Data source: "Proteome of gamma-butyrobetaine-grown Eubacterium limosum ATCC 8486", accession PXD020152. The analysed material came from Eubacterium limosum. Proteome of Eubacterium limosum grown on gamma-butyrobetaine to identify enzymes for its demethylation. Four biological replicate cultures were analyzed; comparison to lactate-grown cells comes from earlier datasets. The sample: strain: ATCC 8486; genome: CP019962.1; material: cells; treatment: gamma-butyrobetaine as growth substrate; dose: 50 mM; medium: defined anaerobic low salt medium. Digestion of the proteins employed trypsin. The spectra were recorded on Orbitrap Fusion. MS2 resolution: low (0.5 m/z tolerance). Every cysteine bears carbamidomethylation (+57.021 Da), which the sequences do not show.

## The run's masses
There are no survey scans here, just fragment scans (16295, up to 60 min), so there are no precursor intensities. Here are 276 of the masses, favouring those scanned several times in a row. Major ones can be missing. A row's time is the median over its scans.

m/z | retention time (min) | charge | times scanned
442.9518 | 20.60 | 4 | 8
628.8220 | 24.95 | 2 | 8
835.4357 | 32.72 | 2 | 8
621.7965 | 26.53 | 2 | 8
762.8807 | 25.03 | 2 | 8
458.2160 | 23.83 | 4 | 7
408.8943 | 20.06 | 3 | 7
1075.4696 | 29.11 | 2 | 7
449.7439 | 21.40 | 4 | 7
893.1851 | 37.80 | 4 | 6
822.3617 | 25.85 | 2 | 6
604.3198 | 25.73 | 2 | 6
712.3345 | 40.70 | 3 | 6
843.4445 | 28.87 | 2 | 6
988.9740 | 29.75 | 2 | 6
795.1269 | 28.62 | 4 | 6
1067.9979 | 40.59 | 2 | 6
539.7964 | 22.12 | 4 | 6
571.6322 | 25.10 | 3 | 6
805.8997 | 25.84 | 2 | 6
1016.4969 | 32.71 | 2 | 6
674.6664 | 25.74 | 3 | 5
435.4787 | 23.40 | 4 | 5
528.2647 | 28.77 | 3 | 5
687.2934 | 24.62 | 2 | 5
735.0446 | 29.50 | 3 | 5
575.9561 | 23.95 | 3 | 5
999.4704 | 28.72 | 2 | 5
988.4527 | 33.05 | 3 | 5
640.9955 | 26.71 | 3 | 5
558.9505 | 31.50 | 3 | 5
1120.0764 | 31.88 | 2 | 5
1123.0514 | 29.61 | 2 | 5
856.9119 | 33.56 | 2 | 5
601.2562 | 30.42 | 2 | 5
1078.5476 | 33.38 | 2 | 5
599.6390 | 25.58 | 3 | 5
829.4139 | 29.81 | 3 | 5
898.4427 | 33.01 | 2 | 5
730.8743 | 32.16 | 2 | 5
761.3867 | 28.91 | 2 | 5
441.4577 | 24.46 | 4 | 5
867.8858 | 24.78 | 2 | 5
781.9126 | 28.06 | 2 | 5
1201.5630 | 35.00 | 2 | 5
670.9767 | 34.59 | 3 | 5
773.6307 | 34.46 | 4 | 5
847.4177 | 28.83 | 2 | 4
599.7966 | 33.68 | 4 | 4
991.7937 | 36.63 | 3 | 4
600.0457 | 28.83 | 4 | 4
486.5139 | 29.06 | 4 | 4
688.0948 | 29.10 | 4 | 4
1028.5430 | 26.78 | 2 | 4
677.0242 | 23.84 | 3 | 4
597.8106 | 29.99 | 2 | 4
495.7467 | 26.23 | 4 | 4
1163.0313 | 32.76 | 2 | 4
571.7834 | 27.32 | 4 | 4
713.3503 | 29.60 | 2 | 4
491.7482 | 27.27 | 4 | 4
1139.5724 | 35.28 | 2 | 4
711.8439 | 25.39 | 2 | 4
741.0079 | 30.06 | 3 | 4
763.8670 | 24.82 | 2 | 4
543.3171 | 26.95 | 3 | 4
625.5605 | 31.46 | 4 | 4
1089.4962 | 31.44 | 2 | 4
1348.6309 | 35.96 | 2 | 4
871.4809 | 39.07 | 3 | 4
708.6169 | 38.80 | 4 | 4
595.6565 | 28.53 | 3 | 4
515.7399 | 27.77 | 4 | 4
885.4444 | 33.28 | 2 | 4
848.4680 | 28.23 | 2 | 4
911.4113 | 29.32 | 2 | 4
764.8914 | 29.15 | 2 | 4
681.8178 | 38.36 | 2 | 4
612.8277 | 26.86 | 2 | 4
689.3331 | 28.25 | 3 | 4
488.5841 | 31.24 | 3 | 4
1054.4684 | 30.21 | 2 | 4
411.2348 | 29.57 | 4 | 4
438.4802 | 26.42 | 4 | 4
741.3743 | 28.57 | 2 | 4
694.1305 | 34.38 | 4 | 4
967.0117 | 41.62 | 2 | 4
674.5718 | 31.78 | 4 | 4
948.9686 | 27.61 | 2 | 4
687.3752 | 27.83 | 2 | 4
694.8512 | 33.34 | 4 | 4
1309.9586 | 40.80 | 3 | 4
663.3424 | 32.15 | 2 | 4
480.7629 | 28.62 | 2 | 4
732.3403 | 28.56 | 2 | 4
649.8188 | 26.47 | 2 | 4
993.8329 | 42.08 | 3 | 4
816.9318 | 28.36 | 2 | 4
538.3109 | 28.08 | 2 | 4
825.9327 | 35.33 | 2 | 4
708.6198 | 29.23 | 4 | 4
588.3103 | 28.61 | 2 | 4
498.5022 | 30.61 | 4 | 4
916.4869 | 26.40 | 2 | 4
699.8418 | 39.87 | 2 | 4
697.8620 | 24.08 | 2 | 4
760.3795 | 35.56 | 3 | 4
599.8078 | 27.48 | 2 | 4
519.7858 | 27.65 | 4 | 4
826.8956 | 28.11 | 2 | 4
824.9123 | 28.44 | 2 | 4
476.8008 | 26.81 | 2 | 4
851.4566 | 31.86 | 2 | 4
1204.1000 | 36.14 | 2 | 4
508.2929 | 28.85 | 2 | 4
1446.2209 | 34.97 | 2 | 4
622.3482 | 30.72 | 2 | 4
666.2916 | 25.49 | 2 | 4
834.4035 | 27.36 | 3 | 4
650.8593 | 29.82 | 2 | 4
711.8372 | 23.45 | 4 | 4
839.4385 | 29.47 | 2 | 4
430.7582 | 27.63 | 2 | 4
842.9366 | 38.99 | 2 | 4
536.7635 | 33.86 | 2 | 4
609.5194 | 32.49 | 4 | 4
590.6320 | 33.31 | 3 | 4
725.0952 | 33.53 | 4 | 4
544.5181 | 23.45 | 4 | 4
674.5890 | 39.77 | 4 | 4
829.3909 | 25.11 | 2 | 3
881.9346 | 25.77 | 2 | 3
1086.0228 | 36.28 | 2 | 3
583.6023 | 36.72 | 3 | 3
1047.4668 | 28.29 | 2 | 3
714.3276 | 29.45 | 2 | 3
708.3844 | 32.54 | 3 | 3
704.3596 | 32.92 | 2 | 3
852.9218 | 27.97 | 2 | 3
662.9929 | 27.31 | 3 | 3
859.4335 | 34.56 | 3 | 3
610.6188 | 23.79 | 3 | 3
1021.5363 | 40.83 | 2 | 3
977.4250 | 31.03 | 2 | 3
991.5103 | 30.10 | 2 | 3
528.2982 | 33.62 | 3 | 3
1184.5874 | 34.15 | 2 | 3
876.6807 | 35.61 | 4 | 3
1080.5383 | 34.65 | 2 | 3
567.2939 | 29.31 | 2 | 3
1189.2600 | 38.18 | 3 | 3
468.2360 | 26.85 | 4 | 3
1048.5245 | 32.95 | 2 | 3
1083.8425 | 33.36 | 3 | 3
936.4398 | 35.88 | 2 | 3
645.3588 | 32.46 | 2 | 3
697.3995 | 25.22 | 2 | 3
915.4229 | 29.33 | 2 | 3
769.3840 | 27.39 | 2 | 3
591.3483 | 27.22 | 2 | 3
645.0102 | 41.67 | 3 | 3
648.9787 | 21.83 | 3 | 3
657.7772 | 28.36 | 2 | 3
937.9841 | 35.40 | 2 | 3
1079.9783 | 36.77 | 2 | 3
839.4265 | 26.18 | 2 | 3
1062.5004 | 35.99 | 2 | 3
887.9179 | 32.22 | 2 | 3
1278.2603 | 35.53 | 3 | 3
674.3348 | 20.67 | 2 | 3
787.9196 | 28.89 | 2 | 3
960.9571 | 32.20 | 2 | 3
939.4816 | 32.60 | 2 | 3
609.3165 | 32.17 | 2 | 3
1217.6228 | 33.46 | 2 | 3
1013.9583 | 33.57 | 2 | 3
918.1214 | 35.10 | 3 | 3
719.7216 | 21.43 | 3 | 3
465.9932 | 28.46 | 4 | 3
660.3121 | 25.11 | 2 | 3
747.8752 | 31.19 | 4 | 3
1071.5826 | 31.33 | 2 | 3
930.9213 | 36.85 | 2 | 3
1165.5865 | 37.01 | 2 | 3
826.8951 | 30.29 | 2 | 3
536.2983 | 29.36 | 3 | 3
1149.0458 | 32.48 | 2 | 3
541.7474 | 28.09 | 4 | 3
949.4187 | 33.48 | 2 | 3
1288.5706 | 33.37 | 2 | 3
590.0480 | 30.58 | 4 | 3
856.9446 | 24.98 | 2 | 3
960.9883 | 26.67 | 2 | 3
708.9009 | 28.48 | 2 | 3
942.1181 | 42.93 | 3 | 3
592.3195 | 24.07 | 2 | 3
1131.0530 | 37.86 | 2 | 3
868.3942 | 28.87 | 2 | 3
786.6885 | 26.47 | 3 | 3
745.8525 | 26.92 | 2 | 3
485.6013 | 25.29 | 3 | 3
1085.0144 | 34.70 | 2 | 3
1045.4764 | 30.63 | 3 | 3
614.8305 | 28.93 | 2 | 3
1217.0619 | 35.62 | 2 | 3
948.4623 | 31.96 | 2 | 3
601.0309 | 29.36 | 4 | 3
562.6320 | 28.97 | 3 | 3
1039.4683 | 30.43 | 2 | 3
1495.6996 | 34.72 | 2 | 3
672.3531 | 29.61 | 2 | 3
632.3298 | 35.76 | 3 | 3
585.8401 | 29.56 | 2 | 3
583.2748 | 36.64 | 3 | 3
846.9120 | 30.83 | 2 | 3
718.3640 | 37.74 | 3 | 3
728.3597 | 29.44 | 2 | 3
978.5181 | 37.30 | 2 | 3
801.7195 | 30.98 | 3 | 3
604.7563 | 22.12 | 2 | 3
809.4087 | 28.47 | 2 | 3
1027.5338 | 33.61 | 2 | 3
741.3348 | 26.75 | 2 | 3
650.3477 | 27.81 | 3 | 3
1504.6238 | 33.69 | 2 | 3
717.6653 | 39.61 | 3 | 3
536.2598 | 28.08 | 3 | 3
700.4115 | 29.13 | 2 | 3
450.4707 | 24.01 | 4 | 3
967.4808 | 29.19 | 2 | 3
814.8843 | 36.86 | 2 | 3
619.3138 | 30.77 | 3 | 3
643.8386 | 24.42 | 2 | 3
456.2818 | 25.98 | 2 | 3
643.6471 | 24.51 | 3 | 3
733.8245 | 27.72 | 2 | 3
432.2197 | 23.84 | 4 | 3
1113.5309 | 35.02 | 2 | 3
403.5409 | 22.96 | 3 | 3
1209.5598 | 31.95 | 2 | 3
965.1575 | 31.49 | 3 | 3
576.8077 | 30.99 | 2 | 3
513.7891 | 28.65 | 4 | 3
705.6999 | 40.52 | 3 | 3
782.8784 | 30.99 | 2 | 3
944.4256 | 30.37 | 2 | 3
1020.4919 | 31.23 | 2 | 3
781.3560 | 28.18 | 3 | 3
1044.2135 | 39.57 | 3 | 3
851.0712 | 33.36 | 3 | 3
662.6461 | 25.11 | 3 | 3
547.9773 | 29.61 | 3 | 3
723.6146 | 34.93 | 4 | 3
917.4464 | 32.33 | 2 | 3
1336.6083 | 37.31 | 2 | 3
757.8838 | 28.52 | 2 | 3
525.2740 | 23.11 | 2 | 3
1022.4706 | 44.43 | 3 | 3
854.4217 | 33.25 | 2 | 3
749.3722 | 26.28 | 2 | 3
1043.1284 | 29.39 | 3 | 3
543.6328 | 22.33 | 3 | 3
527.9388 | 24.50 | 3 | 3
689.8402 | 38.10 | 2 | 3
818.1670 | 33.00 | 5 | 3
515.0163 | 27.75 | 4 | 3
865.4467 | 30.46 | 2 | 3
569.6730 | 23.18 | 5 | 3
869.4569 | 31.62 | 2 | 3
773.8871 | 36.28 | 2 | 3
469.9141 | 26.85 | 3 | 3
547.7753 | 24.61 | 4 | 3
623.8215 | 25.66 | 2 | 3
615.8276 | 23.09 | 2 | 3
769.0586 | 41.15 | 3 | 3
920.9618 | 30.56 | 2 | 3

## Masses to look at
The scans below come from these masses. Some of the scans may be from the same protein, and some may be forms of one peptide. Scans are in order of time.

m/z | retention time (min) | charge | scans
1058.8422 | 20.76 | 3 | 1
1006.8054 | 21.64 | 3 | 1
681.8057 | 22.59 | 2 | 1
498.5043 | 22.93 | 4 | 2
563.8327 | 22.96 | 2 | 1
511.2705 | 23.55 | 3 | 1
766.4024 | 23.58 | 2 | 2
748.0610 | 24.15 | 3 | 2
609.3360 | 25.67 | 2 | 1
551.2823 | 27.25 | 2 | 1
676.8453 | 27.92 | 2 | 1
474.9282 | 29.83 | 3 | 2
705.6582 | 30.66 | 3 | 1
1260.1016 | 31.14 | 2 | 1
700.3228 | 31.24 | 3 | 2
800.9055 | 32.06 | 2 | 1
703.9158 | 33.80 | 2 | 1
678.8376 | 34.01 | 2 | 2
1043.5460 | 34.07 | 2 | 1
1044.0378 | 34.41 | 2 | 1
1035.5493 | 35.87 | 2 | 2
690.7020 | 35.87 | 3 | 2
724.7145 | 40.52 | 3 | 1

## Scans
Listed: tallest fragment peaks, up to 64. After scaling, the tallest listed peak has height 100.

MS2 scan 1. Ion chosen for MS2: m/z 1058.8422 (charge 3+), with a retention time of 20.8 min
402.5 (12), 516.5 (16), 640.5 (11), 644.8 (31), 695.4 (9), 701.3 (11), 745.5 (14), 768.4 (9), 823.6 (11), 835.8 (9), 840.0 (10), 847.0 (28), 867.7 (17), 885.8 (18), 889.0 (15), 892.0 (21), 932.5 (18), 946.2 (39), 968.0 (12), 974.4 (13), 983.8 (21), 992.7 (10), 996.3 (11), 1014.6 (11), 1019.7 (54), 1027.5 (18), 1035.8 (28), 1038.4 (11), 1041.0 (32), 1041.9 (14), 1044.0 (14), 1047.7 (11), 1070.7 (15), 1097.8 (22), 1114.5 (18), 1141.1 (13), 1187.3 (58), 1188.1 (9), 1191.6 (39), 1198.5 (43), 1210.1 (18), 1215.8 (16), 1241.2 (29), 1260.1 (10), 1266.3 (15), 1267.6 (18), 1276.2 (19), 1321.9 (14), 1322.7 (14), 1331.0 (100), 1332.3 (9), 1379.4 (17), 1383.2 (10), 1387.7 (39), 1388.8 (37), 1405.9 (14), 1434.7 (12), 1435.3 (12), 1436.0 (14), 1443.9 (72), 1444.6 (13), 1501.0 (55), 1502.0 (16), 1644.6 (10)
First choice: RLNFDGVFDTDFGADVTIMEEGTELINR [0.90]
From: Ferredoxin (B2M23_11935, A0AAC9QUW4)
Labelled peaks:
y6: 745.5
y10: 1191.6
y12: 1405.9
b15++: 835.8
b16++: 885.8
b18++: 992.7
b22++: 1215.8
b23++: 1266.3
b24++: 1331.0
b26++: 1443.9
b27++: 1501.0
b8-NH3: 932.5
b26-H2O++: 1434.7
y21++ or b21++: 1187.3

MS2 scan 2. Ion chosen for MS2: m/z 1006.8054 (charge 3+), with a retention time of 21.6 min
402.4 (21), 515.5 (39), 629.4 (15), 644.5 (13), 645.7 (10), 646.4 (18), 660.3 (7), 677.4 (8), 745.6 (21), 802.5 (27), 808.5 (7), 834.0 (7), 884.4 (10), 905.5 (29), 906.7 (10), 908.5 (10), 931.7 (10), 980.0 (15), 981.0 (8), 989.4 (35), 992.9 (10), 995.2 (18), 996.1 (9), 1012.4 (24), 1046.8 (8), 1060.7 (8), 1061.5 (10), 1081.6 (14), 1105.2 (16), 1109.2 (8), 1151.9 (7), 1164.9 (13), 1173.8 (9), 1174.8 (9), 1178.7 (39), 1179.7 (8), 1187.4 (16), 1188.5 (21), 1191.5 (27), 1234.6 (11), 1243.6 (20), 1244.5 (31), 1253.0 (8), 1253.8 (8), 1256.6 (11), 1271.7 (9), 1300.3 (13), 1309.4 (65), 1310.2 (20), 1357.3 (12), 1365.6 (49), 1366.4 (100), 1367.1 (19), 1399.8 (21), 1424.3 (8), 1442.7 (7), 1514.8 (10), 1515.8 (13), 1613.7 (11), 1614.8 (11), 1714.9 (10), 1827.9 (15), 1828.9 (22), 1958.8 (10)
Compared with scan 1, this peptide measures about 156.11 Da lighter. Recurring here: scan 1's y6. Moved by the same mass, divided by the ion's charge: that scan's b23++ to 1188.5 (b22++ here), b24++ to 1253.0 (b23++ here), b26++ to 1365.6 (b25++ here).
First choice: LNFDGVFDTDFGADVTIMEEGTELINR [0.99]
From: Ferredoxin (B2M23_11935, A0AAC9QUW4)
Labelled peaks:
y3: 402.4
y4: 515.5
y5: 644.5
y6: 745.6
y7: 802.5
y8: 931.7
y9: 1060.7
y21++: 1187.4
b6: 646.4
b8: 908.5
b11: 1271.7
b13: 1399.8
b14: 1514.8
b16: 1714.9
b17: 1827.9
b18++: 980.0
b20++: 1109.2
b22++: 1188.5
b23++: 1253.0
b24++: 1309.4
b25++: 1365.6
y10-H2O: 1173.8
b6-NH3: 629.4
b17-H2O++: 905.5
b24-H2O++: 1300.3
b23-H2O++ or a11: 1243.6
y10-H2O isotope: 1174.8

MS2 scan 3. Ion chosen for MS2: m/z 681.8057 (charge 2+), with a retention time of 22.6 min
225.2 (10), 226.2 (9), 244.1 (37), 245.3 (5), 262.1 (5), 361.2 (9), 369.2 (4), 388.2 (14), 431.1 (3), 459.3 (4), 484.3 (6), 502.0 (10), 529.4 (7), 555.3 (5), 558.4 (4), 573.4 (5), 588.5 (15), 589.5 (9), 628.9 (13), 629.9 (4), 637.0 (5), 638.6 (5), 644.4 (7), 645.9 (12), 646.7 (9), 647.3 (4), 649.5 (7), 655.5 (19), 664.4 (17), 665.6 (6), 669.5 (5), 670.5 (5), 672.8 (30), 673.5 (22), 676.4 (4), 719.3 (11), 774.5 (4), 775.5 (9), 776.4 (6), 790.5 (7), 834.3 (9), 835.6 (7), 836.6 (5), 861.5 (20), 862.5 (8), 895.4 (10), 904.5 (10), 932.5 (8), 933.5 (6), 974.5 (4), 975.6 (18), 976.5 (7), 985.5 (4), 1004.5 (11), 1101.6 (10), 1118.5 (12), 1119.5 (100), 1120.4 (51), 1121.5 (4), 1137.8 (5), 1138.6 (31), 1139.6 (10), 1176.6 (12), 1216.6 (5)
First choice: SHYAEMN[+0.9840]GIDPK [0.99]
From: Ferredoxin (B2M23_11935, A0AAC9QUW4)
Labelled peaks:
y2: 244.1
y5: 529.4
y6: 644.4
y7: 775.5
y8: 904.5
y9: 975.6
y10: 1138.6
y11++: 638.6
b2: 225.2
b3: 388.2
b4: 459.3
b5: 588.5
b6: 719.3
b7: 834.3
b9: 1004.5
b10: 1119.5
b11: 1216.6
b10-H2O: 1101.6
parent-H2O++: 672.8
y7 isotope: 776.4
b10 isotope: 1120.4
y10 isotope: 1139.6

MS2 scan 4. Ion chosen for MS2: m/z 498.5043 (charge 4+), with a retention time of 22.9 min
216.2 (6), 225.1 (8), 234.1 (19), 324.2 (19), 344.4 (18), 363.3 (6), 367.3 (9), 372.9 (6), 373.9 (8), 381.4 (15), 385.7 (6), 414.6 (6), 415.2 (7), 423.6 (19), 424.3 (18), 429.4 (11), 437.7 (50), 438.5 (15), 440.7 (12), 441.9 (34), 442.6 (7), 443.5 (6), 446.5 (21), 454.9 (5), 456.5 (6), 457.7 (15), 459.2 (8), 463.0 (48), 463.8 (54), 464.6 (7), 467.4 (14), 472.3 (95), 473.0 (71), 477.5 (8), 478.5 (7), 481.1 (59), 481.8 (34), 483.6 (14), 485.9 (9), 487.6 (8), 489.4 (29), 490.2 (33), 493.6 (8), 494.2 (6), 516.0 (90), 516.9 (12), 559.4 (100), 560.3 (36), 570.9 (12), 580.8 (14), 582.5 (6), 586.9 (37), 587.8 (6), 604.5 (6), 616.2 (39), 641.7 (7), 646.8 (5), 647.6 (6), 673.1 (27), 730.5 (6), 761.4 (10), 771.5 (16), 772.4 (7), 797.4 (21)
First choice: SGHHIDNLSPSIVRDESK [0.99]
From: Ferredoxin (B2M23_11935, A0AAC9QUW4)
Labelled peaks:
y2: 234.1
y3: 363.3
y8++: 467.4
y9++: 516.0
y9+++: 344.4
y10++: 559.4
y12++: 673.1
y13++: 730.5
y15+++: 570.9
b6++: 324.2
b7: 761.4
b7++: 381.4
b8++: 437.7
b9++: 481.1
b16+++: 586.9
y2-H2O: 216.2
y6++ or y10-H2O+++: 367.3

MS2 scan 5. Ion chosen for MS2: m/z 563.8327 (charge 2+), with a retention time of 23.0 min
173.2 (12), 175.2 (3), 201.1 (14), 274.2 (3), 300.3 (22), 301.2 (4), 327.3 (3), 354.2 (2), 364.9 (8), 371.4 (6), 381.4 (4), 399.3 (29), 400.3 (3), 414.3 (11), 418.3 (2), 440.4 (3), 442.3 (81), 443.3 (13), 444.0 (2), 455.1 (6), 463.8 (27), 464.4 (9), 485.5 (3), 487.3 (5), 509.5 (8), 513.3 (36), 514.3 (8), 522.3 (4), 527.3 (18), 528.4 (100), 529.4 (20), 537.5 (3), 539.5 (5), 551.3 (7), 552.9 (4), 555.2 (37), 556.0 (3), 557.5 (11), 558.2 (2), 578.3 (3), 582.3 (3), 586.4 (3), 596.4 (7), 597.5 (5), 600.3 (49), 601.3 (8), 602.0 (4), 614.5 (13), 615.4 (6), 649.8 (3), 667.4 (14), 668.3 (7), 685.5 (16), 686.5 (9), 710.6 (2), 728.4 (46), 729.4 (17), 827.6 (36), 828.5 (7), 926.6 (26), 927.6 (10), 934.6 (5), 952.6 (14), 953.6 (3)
First choice: TVVVQSAPAVR [0.99]
From: Ferredoxin (B2M23_11935, A0AAC9QUW4)
Labelled peaks:
y1: 175.2
y2: 274.2
y4: 442.3
y5: 513.3
y6: 600.3
y7: 728.4
y8: 827.6
y8++: 414.3
y9: 926.6
y9++: 463.8
b2: 201.1
b3: 300.3
b4: 399.3
b5: 527.3
b6: 614.5
b7: 685.5
b10: 952.6
y3-H2O: 327.3
y6-H2O: 582.3
b4-H2O: 381.4
b6-H2O: 596.4
b7-H2O: 667.4
b10-H2O: 934.6
a2: 173.2
a4: 371.4
a6: 586.4
parent-H2O++: 555.2
b4 isotope: 400.3
y4 isotope: 443.3
y5 isotope: 514.3
y6 isotope: 601.3
b6 isotope: 615.4
y7 isotope: 729.4
y8 isotope: 828.5
y9 isotope: 927.6
b10 isotope: 953.6

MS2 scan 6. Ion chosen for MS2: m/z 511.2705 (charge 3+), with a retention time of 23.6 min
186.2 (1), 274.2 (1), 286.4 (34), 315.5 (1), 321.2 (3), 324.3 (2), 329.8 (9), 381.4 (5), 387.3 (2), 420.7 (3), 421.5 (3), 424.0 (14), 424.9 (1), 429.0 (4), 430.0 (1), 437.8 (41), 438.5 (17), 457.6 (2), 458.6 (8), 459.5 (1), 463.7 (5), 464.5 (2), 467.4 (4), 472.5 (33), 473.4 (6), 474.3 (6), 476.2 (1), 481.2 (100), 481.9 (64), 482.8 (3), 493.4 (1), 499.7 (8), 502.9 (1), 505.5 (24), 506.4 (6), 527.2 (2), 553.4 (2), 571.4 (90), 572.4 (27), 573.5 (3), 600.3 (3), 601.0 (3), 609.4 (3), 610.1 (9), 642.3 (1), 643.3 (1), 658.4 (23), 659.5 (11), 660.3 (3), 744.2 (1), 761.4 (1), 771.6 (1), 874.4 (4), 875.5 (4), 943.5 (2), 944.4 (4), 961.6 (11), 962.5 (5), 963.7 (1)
Compared with scan 4, this peptide measures about 459.20 Da lighter. Recurring here: that scan's b6++, b7++, b8++ and b9++. Shifted by that mass, divided by the ion's charge: scan 4's y9++ to 286.4 (y5++ here), y10++ to 329.8 (y6++ here).
First choice: SGHHIDNLSPSIVR [0.99]
From: Ferredoxin (B2M23_11935, A0AAC9QUW4)
Labelled peaks:
y4: 474.3
y5: 571.4
y5++: 286.4
y6: 658.4
y6++: 329.8
b6++: 324.3
b7++: 381.4
b8: 874.4
b8++: 437.8
b9: 961.6
b9++: 481.2
y5-H2O: 553.4
b9-H2O: 943.5
b9-NH3: 944.4
b9-H2O++: 472.5
parent-H2O+++: 505.5
y5 isotope: 572.4
y6 isotope: 659.5
b9 isotope: 962.5

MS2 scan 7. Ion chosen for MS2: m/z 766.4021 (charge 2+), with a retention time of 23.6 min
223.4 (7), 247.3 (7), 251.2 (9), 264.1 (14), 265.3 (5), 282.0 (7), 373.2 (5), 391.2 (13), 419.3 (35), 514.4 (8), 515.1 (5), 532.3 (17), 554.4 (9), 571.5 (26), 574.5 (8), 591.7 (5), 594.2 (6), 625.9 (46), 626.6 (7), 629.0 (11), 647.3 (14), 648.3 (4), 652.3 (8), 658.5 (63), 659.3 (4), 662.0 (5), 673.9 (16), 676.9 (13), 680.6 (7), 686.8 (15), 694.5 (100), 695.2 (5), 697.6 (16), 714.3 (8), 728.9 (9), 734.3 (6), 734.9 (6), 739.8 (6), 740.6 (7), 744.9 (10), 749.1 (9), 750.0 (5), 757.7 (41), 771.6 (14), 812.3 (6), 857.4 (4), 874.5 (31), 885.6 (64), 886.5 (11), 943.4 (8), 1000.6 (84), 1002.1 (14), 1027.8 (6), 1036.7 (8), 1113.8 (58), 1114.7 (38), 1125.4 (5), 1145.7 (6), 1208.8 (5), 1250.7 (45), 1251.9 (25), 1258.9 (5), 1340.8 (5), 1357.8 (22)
Same neutral mass as scan 6, at another charge and at about the same time. Shared peaks include that scan's b8, y5 and y6.
First choice: SGHHIDNLSPSIVR [0.99]
From: Ferredoxin (B2M23_11935, A0AAC9QUW4)
Labelled peaks:
y5: 571.5
y6: 658.5
y7: 771.6
y8: 885.6
y9: 1000.6
y10: 1113.8
y11: 1250.7
y11++: 625.9
y12++: 694.5
b4: 419.3
b5: 532.3
b6: 647.3
b8: 874.5
b11: 1145.7
b13: 1357.8
y5-NH3: 554.4
b3-H2O: 264.1
b5-H2O: 514.4
b8-NH3: 857.4
b9-H2O: 943.4
b13-NH3: 1340.8
a4: 391.2
parent-H2O++: 757.7
b6 isotope: 648.3
y6 isotope: 659.3
y8 isotope: 886.5
y10 isotope: 1114.7

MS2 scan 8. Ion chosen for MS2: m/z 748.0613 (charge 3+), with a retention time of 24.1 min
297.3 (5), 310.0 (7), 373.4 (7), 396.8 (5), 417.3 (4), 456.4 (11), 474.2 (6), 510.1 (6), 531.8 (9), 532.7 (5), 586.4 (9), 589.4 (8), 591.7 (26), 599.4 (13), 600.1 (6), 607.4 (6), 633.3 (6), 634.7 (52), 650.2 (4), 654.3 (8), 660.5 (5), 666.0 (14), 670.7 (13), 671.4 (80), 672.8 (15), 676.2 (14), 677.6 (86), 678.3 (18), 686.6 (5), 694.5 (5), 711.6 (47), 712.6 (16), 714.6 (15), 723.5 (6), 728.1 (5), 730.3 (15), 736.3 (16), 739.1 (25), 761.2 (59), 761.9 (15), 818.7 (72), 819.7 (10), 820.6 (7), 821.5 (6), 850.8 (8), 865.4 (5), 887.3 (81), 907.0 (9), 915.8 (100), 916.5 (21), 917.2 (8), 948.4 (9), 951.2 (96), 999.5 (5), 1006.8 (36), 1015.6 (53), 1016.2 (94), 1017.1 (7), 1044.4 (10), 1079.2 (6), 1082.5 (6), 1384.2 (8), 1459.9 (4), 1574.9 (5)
First choice: LVEAGHDVAAVVAQPDRPNQR [0.99]
From: Methionyl-tRNA formyltransferase (fmt, A0ABT5ULJ6)
Labelled peaks:
y3: 417.3
y12++: 676.2
y13++: 711.6
y14++: 761.2
y15++: 818.7
y16++: 887.3
y16+++: 591.7
y17++: 915.8
y18++: 951.2
y18+++: 634.7
y19++: 1015.6
y19+++: 677.6
b6: 607.4
b11++: 531.8
b6-H2O: 589.4

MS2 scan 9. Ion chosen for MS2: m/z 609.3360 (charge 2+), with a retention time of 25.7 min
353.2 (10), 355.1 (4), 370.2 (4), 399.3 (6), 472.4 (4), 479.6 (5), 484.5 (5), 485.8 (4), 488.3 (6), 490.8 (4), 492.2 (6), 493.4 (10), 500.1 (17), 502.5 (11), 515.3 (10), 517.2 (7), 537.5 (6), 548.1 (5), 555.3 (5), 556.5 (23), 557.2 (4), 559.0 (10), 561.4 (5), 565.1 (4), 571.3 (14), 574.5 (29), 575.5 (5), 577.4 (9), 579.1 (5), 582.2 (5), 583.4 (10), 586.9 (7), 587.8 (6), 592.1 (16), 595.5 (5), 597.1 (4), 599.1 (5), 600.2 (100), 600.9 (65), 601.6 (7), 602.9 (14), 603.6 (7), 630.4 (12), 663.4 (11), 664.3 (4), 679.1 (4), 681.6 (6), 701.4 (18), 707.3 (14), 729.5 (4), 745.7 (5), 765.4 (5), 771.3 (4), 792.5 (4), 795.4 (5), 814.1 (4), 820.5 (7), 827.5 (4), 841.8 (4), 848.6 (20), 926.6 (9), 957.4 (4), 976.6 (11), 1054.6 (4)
First choice: QLQFAQNIQK [0.85]
From: Serine/threonine protein phosphatase (B2M23_07915, A0AAC9W294)
Labelled peaks:
y4: 502.5
y5: 630.4
y6: 701.4
y7: 848.6
y8: 976.6
b3-NH3: 353.2
b4-NH3: 500.1
b5-NH3: 571.3
b8-NH3: 926.6
b9-NH3: 1054.6
parent-H2O++: 600.2

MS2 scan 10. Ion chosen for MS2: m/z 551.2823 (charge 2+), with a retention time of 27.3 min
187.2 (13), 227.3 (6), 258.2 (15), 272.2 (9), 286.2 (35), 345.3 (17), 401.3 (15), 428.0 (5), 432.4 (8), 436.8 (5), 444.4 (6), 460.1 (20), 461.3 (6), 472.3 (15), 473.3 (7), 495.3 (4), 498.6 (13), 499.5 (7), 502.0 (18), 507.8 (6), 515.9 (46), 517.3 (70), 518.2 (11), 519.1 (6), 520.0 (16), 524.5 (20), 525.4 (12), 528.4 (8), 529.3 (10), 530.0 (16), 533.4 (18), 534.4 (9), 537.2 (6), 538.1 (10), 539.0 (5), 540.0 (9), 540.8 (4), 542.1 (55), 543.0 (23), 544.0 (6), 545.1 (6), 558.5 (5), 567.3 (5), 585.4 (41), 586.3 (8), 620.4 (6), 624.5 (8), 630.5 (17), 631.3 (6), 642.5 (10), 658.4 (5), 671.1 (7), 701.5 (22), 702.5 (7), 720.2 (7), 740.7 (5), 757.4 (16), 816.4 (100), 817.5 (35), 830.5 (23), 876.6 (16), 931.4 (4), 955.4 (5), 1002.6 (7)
First choice: VWDALGDPTK [0.99]
From: Ferredoxin (B2M23_11935, A0AAC9QUW4)
Labelled peaks:
y3: 345.3
y5: 517.3
y6: 630.5
y7: 701.5
y8: 816.4
y9: 1002.6
y9++: 502.0
b2: 286.2
b3: 401.3
b4: 472.3
b5: 585.4
b6: 642.5
b7: 757.4
b5-H2O: 567.3
b6-H2O: 624.5
a2: 258.2
a4: 444.4
parent-H2O++: 542.1
y5 isotope: 518.2
b5 isotope: 586.3
y6 isotope: 631.3
y7 isotope: 702.5
y8 isotope: 817.5

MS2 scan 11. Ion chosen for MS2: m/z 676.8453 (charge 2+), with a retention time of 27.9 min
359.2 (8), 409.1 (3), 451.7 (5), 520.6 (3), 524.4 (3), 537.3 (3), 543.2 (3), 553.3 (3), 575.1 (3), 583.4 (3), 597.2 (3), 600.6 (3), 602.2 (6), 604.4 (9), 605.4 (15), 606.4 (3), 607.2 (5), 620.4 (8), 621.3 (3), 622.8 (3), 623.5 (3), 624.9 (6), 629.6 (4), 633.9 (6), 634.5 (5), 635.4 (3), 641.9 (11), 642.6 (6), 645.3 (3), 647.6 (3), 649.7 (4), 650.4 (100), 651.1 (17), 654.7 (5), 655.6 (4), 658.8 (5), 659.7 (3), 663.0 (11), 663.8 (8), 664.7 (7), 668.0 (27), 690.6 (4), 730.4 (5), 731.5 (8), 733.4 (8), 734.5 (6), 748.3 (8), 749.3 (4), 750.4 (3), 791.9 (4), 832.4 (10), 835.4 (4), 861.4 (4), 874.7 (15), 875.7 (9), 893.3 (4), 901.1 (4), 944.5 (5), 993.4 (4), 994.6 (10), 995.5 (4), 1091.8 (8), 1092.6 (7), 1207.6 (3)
First choice: GFTSQVQPVFN[+0.9840]K [0.60]
From: Ferredoxin (B2M23_11935, A0AAC9QUW4), if the peptide is right
Labelled peaks:
y5: 605.4
y6: 733.4
y7: 832.4
y9++: 524.4
b6: 620.4
b7: 748.3
b9: 944.5
b7-H2O: 730.4
b7-NH3: 731.5
parent-H2O++: 668.0
y5 isotope: 606.4
b6 isotope: 621.3
b7 isotope: 749.3

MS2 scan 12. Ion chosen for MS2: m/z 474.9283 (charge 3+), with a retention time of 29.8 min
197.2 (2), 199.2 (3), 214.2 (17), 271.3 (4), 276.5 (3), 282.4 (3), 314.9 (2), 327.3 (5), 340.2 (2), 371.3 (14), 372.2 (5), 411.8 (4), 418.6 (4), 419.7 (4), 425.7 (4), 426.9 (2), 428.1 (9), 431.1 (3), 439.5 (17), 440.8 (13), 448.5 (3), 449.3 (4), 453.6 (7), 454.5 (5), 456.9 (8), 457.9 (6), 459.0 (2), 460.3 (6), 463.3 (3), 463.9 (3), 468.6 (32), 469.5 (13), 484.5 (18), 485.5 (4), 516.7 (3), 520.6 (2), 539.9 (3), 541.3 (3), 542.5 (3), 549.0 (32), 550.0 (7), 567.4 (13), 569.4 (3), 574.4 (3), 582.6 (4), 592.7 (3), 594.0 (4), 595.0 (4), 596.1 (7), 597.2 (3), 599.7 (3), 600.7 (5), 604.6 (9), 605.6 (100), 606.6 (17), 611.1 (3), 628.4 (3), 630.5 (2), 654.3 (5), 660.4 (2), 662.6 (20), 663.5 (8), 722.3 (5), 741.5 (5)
First choice: VNLELILSNHN[+0.9840]R [0.85]; else VNLELILSN[+0.9840]HNR [0.15]
The fragments leave the site open.
From: Ferredoxin (B2M23_11935, A0AAC9QUW4)
Labelled peaks under the best match:
y5: 628.4
y6: 741.5
y6++: 371.3
y7++: 428.1
y8++: 484.5
y9++: 549.0
y10++: 605.6
y11++: 662.6
b2: 214.2
b3: 327.3
b5: 569.4
b10++: 567.4

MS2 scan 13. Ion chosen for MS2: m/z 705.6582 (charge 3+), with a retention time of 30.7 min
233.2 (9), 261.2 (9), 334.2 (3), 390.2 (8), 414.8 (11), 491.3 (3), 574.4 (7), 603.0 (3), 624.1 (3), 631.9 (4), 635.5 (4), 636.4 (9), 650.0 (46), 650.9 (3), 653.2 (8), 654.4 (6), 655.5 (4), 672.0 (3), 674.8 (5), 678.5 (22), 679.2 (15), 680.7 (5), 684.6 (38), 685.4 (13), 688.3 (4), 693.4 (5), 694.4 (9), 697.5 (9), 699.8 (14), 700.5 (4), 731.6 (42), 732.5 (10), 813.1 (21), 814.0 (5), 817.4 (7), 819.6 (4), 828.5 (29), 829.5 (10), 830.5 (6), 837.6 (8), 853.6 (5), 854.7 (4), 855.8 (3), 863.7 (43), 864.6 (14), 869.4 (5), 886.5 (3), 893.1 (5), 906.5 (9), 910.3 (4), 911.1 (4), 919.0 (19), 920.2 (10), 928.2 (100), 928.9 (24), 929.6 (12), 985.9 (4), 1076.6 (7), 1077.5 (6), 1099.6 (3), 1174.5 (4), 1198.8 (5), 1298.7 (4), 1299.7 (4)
First choice: M[+15.9949]IETYYPEMIPHLSSCK [0.99]
From: Ferredoxin (B2M23_11935, A0AAC9QUW4)
Labelled peaks:
y7: 828.5
y7++: 414.8
y11: 1298.7
y11++: 650.0
y13++: 813.1
y14++: 863.7
y15++: 928.2
b2: 261.2
b3: 390.2
b4: 491.3
b6: 817.4
b9: 1174.5
y15-H2O++: 919.0
b5-H2O: 636.4
b10-H2O++: 635.5
a2: 233.2
y12++ or y6: 731.6
parent-H2O+++: 699.8
y7 isotope: 829.5
y11 isotope: 1299.7

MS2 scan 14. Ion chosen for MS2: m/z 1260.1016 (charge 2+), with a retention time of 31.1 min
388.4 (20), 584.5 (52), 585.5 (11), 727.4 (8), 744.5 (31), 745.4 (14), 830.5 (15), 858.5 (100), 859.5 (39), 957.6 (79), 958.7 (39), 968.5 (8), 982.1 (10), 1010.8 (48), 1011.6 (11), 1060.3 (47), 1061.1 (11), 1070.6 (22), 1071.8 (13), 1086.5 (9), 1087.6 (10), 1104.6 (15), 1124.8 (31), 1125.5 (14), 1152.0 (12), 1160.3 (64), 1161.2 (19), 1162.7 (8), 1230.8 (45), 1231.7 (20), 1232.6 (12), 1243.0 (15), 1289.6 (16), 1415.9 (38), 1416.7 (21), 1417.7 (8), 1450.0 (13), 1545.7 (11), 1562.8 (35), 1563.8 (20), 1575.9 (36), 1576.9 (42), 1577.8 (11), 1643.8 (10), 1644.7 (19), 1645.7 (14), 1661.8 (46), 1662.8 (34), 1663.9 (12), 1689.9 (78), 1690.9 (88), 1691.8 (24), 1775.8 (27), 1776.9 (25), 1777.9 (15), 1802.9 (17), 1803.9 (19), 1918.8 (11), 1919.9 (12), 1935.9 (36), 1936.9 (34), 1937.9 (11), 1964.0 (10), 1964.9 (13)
First choice: SIAEVGCINCGQCIVNCPVGALK [0.99]
From: Ferredoxin (B2M23_11935, A0AAC9QUW4)
Labelled peaks:
y4: 388.4
y6: 584.5
y7: 744.5
y8: 858.5
y9: 957.6
y10: 1070.6
y11: 1230.8
y13: 1415.9
y14: 1575.9
y15: 1689.9
y16: 1802.9
y17++: 982.1
y18++: 1010.8
y19++: 1060.3
y20++: 1124.8
y21++: 1160.3
b8: 830.5
b10: 1104.6
b12: 1289.6
b14: 1562.8
b15: 1661.8
b16: 1775.8
b17: 1935.9
y7-NH3: 727.4
b10-H2O: 1086.5
b10-NH3: 1087.6
b14-NH3: 1545.7
b15-H2O: 1643.8
b15-NH3: 1644.7
b17-NH3: 1918.8
y6 isotope: 585.5
y7 isotope: 745.4
y8 isotope: 859.5
y9 isotope: 958.7
y10 isotope: 1071.8
y11 isotope: 1231.7
y13 isotope: 1416.7
b14 isotope: 1563.8
y14 isotope: 1576.9
b15-NH3 isotope: 1645.7
b15 isotope: 1662.8
y15 isotope: 1690.9
b16 isotope: 1776.9
y16 isotope: 1803.9
b17-NH3 isotope: 1919.9
b17 isotope: 1936.9

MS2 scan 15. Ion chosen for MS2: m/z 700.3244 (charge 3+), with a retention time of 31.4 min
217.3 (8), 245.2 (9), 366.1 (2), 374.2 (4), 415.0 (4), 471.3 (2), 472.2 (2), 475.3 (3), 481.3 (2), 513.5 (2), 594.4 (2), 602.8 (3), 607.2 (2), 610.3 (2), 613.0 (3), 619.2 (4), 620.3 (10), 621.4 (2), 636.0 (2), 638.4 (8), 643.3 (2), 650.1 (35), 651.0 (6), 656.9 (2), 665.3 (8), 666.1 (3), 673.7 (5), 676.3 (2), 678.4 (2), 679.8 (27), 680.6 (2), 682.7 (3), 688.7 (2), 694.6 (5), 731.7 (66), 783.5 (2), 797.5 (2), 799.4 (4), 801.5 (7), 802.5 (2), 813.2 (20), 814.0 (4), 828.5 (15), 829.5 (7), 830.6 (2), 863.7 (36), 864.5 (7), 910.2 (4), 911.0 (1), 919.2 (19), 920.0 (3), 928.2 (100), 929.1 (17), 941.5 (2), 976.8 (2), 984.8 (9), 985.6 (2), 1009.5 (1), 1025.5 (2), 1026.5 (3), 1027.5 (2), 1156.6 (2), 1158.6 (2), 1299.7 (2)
Against scan 13, the neutral mass is about 16.00 Da lighter. Recurring here: scan 13's y7, y7++, y11++, y13++, y14++ and y15++. Shifted by that mass: scan 13's b2 to 245.2, b3 to 374.2, b4 to 475.3, b6 to 801.5, b9 to 1158.6.
First choice: MIETYYPEMIPHLSSCK [0.99]
From: Ferredoxin (B2M23_11935, A0AAC9QUW4)
Labelled peaks:
y4: 481.3
y5: 594.4
y7: 828.5
y7++: 415.0
y8++: 471.3
y11++: 650.1
y12++: 731.7
y13++: 813.2
y14++: 863.7
y15++: 928.2
y16++: 984.8
b2: 245.2
b3: 374.2
b4: 475.3
b5: 638.4
b6: 801.5
b9: 1158.6
y15-H2O++: 919.2
b5-H2O: 620.3
a2: 217.3
parent-H2O+++: 694.6
b5-H2O isotope: 621.4
b6 isotope: 802.5
y7 isotope: 829.5

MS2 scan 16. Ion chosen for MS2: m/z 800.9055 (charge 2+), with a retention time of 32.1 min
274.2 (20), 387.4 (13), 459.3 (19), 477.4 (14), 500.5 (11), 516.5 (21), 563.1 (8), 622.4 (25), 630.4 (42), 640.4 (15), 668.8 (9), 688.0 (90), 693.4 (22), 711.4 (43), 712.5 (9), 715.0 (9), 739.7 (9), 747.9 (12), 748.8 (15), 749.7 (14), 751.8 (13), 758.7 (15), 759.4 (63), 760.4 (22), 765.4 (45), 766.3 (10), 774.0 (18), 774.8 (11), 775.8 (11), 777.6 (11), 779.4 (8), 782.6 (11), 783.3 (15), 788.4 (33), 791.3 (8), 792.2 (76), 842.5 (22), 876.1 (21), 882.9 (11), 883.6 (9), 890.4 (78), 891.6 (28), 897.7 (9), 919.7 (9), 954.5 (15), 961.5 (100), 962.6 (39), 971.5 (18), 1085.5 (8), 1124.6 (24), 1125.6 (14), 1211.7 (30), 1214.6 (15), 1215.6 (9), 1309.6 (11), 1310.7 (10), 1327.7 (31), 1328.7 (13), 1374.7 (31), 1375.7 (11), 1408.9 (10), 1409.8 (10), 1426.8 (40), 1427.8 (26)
First choice: LIYSYAMENELVR [0.99]
From: Serine/threonine protein phosphatase (B2M23_07915, A0AAC9W294)
Labelled peaks:
y2: 274.2
y3: 387.4
y4: 516.5
y5: 630.4
y6: 759.4
y7: 890.4
y8: 961.5
y9: 1124.6
y9++: 563.1
y10: 1211.7
y11: 1374.7
y11++: 688.0
b4: 477.4
b5: 640.4
b6: 711.4
b7: 842.5
b8: 971.5
b9: 1085.5
b10: 1214.6
b11: 1327.7
b12: 1426.8
b4-H2O: 459.3
b5-H2O: 622.4
b6-H2O: 693.4
b11-H2O: 1309.6
parent-H2O++: 792.2
b6 isotope: 712.5
y6 isotope: 760.4
y7 isotope: 891.6
y8 isotope: 962.6
y9 isotope: 1125.6
b10 isotope: 1215.6
b11-H2O isotope: 1310.7
b11 isotope: 1328.7
y11 isotope: 1375.7
b12 isotope: 1427.8

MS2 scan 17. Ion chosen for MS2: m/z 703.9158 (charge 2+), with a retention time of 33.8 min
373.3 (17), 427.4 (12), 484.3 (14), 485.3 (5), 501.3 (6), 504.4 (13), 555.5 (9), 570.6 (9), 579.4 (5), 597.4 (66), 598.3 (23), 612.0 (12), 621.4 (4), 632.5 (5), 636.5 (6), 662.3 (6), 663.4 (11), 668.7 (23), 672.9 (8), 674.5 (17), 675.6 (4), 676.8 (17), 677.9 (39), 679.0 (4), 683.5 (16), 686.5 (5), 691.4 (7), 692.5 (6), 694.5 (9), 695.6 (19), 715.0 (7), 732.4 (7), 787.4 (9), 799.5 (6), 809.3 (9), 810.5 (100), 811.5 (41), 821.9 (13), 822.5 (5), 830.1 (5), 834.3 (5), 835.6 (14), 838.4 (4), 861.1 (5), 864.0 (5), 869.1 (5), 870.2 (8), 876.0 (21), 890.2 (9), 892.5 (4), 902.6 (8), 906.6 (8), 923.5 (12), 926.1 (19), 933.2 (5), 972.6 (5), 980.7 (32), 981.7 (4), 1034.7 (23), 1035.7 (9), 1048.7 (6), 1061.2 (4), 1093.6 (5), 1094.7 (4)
First choice: ALELGIPVLQPEK [0.99]
From: Methionyl-tRNA formyltransferase (fmt, A0ABT5ULJ6)
Labelled peaks:
y3: 373.3
y4: 501.3
y7: 810.5
y8: 923.5
y9: 980.7
y10: 1093.6
y11++: 612.0
y12++: 668.7
b4: 427.4
b5: 484.3
b6: 597.4
b7: 694.5
b9: 906.6
b10: 1034.7
b6-H2O: 579.4
b5 isotope: 485.3
b6 isotope: 598.3
y7 isotope: 811.5
y9 isotope: 981.7
b10 isotope: 1035.7
y10 isotope: 1094.7

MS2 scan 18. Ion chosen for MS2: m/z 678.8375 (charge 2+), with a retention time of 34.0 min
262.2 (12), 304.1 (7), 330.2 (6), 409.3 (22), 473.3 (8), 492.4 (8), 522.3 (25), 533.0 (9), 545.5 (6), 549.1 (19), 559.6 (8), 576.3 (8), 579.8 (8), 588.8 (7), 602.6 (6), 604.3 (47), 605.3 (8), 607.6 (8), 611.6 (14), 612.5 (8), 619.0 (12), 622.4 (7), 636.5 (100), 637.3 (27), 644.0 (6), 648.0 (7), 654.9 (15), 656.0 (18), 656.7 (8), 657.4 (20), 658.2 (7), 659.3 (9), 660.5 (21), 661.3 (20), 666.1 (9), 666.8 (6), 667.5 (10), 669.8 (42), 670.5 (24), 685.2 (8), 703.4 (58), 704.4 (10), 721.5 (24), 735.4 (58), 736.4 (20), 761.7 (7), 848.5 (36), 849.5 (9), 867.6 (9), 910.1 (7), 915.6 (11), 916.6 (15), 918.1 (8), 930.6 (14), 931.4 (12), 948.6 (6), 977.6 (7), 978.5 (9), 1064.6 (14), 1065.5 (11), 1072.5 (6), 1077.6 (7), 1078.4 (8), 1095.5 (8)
First choice: EYSELVNLFDK [0.99]
From: Serine/threonine protein phosphatase (B2M23_07915, A0AAC9W294)
Labelled peaks:
y2: 262.2
y3: 409.3
y4: 522.3
y5: 636.5
y6: 735.4
y7: 848.5
y8: 977.6
y9: 1064.6
y9++: 533.0
b5: 622.4
b6: 721.5
b8: 948.6
b9: 1095.5
b5-H2O: 604.3
b6-H2O: 703.4
b8-H2O: 930.6
b9-H2O: 1077.6
parent-H2O++: 669.8
b5-H2O isotope: 605.3
y5 isotope: 637.3
b6-H2O isotope: 704.4
y6 isotope: 736.4
y7 isotope: 849.5
y9 isotope: 1065.5

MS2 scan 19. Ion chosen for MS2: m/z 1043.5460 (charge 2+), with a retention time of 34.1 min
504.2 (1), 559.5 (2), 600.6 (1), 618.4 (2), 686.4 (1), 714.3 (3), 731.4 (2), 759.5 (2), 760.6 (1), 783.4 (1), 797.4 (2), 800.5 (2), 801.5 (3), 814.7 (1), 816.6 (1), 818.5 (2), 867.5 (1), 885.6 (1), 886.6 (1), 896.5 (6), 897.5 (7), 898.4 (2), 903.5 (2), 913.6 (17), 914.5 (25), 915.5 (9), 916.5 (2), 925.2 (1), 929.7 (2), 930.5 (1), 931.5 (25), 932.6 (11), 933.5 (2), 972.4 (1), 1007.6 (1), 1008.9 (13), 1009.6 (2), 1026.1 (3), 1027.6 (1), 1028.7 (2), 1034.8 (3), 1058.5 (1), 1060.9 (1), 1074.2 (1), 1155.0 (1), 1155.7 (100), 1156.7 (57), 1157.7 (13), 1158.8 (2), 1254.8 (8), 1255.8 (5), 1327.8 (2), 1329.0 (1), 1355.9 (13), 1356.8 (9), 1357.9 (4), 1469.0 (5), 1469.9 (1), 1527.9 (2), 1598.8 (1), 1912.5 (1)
First choice: INNM[+15.9949]EITVPEGITVLEAAR [0.90]
From: Ferredoxin (B2M23_11935, A0AAC9QUW4)
Labelled peaks:
y5: 559.5
y7: 759.5
y11: 1155.7
y12: 1254.8
y13: 1355.9
y14: 1469.0
b5: 618.4
b6: 731.4
b8: 931.5
b9: 1028.7
b12: 1327.8
b14: 1527.9
b6-NH3: 714.3
b8-H2O: 913.6
b8-NH3: 914.5
a8: 903.5
parent-H2O++: 1034.8
y7 isotope: 760.6
b8-NH3 isotope: 915.5
b8 isotope: 932.6
y11 isotope: 1156.7
y12 isotope: 1255.8
b12 isotope: 1329.0
y13 isotope: 1356.8
y14 isotope: 1469.9

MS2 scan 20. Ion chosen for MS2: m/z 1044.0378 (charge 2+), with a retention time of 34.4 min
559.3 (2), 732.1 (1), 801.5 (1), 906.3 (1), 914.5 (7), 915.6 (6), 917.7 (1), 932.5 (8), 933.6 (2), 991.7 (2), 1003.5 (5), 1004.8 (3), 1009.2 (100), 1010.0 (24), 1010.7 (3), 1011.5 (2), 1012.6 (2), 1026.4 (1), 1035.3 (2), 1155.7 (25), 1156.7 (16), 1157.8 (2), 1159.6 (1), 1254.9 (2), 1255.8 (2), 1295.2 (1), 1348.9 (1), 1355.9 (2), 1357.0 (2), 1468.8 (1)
First choice: IN[+0.9840]NM[+15.9949]EITVPEGITVLEAAR [0.45]; else INN[+0.9840]M[+15.9949]EITVPEGITVLEAAR [0.40]
The fragments leave the site open.
From: Ferredoxin (B2M23_11935, A0AAC9QUW4)
Labelled peaks under the best match:
y5: 559.3
y11: 1155.7
y13: 1355.9
b8: 932.5
b8-H2O: 914.5
parent-H2O++: 1035.3
b8 isotope: 933.6
y11 isotope: 1156.7
y13 isotope: 1357.0

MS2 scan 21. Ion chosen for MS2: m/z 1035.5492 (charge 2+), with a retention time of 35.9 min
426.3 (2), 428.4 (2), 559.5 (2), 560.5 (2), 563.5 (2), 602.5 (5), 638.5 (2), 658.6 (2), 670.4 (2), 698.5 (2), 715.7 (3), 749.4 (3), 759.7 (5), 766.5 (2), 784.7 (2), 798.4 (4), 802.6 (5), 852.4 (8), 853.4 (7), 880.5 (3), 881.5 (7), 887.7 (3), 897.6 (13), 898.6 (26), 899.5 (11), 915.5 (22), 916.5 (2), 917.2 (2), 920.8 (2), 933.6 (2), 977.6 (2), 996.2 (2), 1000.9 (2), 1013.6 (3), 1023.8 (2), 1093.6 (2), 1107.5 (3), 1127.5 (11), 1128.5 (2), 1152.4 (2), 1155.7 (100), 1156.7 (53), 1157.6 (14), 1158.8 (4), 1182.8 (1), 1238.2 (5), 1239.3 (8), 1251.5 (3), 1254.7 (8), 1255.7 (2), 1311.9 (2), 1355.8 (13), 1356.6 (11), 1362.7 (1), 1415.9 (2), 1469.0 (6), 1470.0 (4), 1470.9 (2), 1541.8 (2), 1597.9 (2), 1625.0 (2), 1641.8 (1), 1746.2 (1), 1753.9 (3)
Compared with scan 19, the neutral mass is about 15.99 Da lighter. Recurring here: scan 19's y5, y7, y11, y12, y13 and y14. Moved by the same mass: that scan's b5 to 602.5, b8 to 915.5.
First choice: INNMEITVPEGITVLEAAR [0.99]
From: Ferredoxin (B2M23_11935, A0AAC9QUW4)
Labelled peaks:
y5: 559.5
y7: 759.7
y11: 1155.7
y12: 1254.7
y13: 1355.8
y14: 1469.0
b5: 602.5
b8: 915.5
b16: 1753.9
b6-NH3: 698.5
b7-H2O: 798.4
b8-H2O: 897.6
b8-NH3: 898.6
a8: 887.7
b8-NH3 isotope: 899.5
b8 isotope: 916.5
y11 isotope: 1156.7
y12 isotope: 1255.7
y13 isotope: 1356.6
y14 isotope: 1470.0

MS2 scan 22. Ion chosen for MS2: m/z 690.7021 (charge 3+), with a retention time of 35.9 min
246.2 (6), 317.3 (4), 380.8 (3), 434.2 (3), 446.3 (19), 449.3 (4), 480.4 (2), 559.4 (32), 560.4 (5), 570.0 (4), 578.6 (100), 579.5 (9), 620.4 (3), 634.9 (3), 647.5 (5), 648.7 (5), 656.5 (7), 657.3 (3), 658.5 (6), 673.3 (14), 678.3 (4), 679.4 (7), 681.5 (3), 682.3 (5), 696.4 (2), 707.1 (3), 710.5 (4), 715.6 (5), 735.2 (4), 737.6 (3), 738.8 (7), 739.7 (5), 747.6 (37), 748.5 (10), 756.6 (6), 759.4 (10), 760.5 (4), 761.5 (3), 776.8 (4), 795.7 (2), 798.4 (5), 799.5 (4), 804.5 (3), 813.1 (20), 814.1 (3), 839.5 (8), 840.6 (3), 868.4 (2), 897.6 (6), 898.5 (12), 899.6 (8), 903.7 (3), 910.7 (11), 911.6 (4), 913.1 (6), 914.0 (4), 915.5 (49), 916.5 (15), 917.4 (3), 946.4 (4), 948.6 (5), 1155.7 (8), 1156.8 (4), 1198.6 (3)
The same neutral mass as scan 21, at another charge and at about the same time. Shared peaks include scan 21's b8, y5, y7 and y11.
First choice: INNMEITVPEGITVLEAAR [0.99]
From: Ferredoxin (B2M23_11935, A0AAC9QUW4)
Labelled peaks:
y2: 246.2
y3: 317.3
y4: 446.3
y5: 559.4
y6: 658.5
y7: 759.4
y11: 1155.7
y11++: 578.6
y13++: 678.3
y14++: 735.2
b8: 915.5
b11: 1198.6
b12++: 656.5
b15++: 813.1
b18++: 948.6
b7-H2O: 798.4
b8-NH3: 898.5
b14-H2O++: 747.6
y5 isotope: 560.4
y7 isotope: 760.5
b8-NH3 isotope: 899.6
b8 isotope: 916.5
y11 isotope: 1156.8

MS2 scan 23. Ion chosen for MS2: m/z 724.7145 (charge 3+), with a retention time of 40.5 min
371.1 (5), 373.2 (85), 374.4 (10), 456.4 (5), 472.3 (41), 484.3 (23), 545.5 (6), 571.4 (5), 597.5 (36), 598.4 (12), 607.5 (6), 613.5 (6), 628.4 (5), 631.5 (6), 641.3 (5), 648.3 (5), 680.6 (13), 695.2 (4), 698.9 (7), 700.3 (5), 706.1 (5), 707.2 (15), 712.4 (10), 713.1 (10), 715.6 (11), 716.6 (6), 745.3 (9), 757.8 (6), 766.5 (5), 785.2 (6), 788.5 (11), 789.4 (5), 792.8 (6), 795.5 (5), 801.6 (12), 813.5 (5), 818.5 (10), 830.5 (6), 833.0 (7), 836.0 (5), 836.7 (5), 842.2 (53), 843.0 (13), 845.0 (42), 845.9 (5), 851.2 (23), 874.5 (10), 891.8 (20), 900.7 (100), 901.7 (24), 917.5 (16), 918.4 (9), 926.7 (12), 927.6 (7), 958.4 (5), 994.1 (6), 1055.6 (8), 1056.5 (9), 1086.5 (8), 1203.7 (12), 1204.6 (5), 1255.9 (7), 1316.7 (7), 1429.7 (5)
First choice: GAELLIDTLESLSDGSVVPEK [0.99]
From: Methionyl-tRNA formyltransferase (fmt, A0ABT5ULJ6)
Labelled peaks:
y3: 373.2
y4: 472.3
y5: 571.4
y7: 715.6
y8: 830.5
y9: 917.5
y13++: 680.6
y15++: 788.5
y16++: 845.0
b4: 371.1
b5: 484.3
b6: 597.5
b7: 712.4
b8: 813.5
b9: 926.7
b10: 1055.6
b12++: 628.4
b16++: 801.6
b17++: 851.2
b18++: 900.7
y16-H2O++: 836.0
b8-H2O: 795.5
b17-H2O++: 842.2
b18-H2O++: 891.8
y3 isotope: 374.4
b6 isotope: 598.4
y7 isotope: 716.6
y9 isotope: 918.4
b9 isotope: 927.6

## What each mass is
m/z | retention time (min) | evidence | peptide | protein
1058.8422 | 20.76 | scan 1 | RLNFDGVFDTDFGADVTIMEEGTELINR | Ferredoxin (A0AAC9QUW4)
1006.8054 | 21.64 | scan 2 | LNFDGVFDTDFGADVTIMEEGTELINR | Ferredoxin (A0AAC9QUW4)
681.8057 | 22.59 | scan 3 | SHYAEMN[+0.9840]GIDPK | Ferredoxin (A0AAC9QUW4)
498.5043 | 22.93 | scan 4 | SGHHIDNLSPSIVRDESK | Ferredoxin (A0AAC9QUW4)
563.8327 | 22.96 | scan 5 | TVVVQSAPAVR | Ferredoxin (A0AAC9QUW4)
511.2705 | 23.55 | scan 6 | SGHHIDNLSPSIVR | Ferredoxin (A0AAC9QUW4)
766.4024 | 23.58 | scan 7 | SGHHIDNLSPSIVR | Ferredoxin (A0AAC9QUW4)
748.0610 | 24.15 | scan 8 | LVEAGHDVAAVVAQPDRPNQR | fmt
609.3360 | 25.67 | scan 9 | QLQFAQNIQK | Serine/threonine protein phosphatase (A0AAC9W294)
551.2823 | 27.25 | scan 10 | VWDALGDPTK | Ferredoxin (A0AAC9QUW4)
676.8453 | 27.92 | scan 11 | GFTSQVQPVFN[+0.9840]K (uncertain) | Ferredoxin (A0AAC9QUW4), if the peptide is right
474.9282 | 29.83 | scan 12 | VNLELILSNHN[+0.9840]R (site uncertain) | Ferredoxin (A0AAC9QUW4)
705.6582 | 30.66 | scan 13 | M[+15.9949]IETYYPEMIPHLSSCK | Ferredoxin (A0AAC9QUW4)
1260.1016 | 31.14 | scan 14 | SIAEVGCINCGQCIVNCPVGALK | Ferredoxin (A0AAC9QUW4)
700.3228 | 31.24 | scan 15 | MIETYYPEMIPHLSSCK | Ferredoxin (A0AAC9QUW4)
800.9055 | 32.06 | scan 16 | LIYSYAMENELVR | Serine/threonine protein phosphatase (A0AAC9W294)
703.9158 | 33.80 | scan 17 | ALELGIPVLQPEK | fmt
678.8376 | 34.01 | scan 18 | EYSELVNLFDK | Serine/threonine protein phosphatase (A0AAC9W294)
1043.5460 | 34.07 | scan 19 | INNM[+15.9949]EITVPEGITVLEAAR | Ferredoxin (A0AAC9QUW4)
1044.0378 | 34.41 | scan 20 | IN[+0.9840]NM[+15.9949]EITVPEGITVLEAAR (site uncertain) | Ferredoxin (A0AAC9QUW4)
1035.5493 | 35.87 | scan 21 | INNMEITVPEGITVLEAAR | Ferredoxin (A0AAC9QUW4)
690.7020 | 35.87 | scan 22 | INNMEITVPEGITVLEAAR | Ferredoxin (A0AAC9QUW4)
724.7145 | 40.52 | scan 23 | GAELLIDTLESLSDGSVVPEK | fmt

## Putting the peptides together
- Scans 1, 2, 3, 4, 5, 6, 7, 10, 12, 13, 14, 15, 19, 20, 21 and 22: 11 peptides of Ferredoxin (B2M23_11935, A0AAC9QUW4). These scans cover residues 10-28, 89-100, 132-149, 187-209, 217-237, 262-289, 309-325 and 337-348 of its 583 residues. Scan 11 may belong here too.
- Scans 8, 17 and 23: 3 peptides of Methionyl-tRNA formyltransferase (fmt, A0ABT5ULJ6). These scans cover residues 22-42, 55-67 and 175-195 of its 313 residues.
- Scans 9, 16 and 18: 3 peptides of Serine/threonine protein phosphatase (B2M23_07915, A0AAC9W294). These scans cover residues 13-33 and 97-109 of its 265 residues.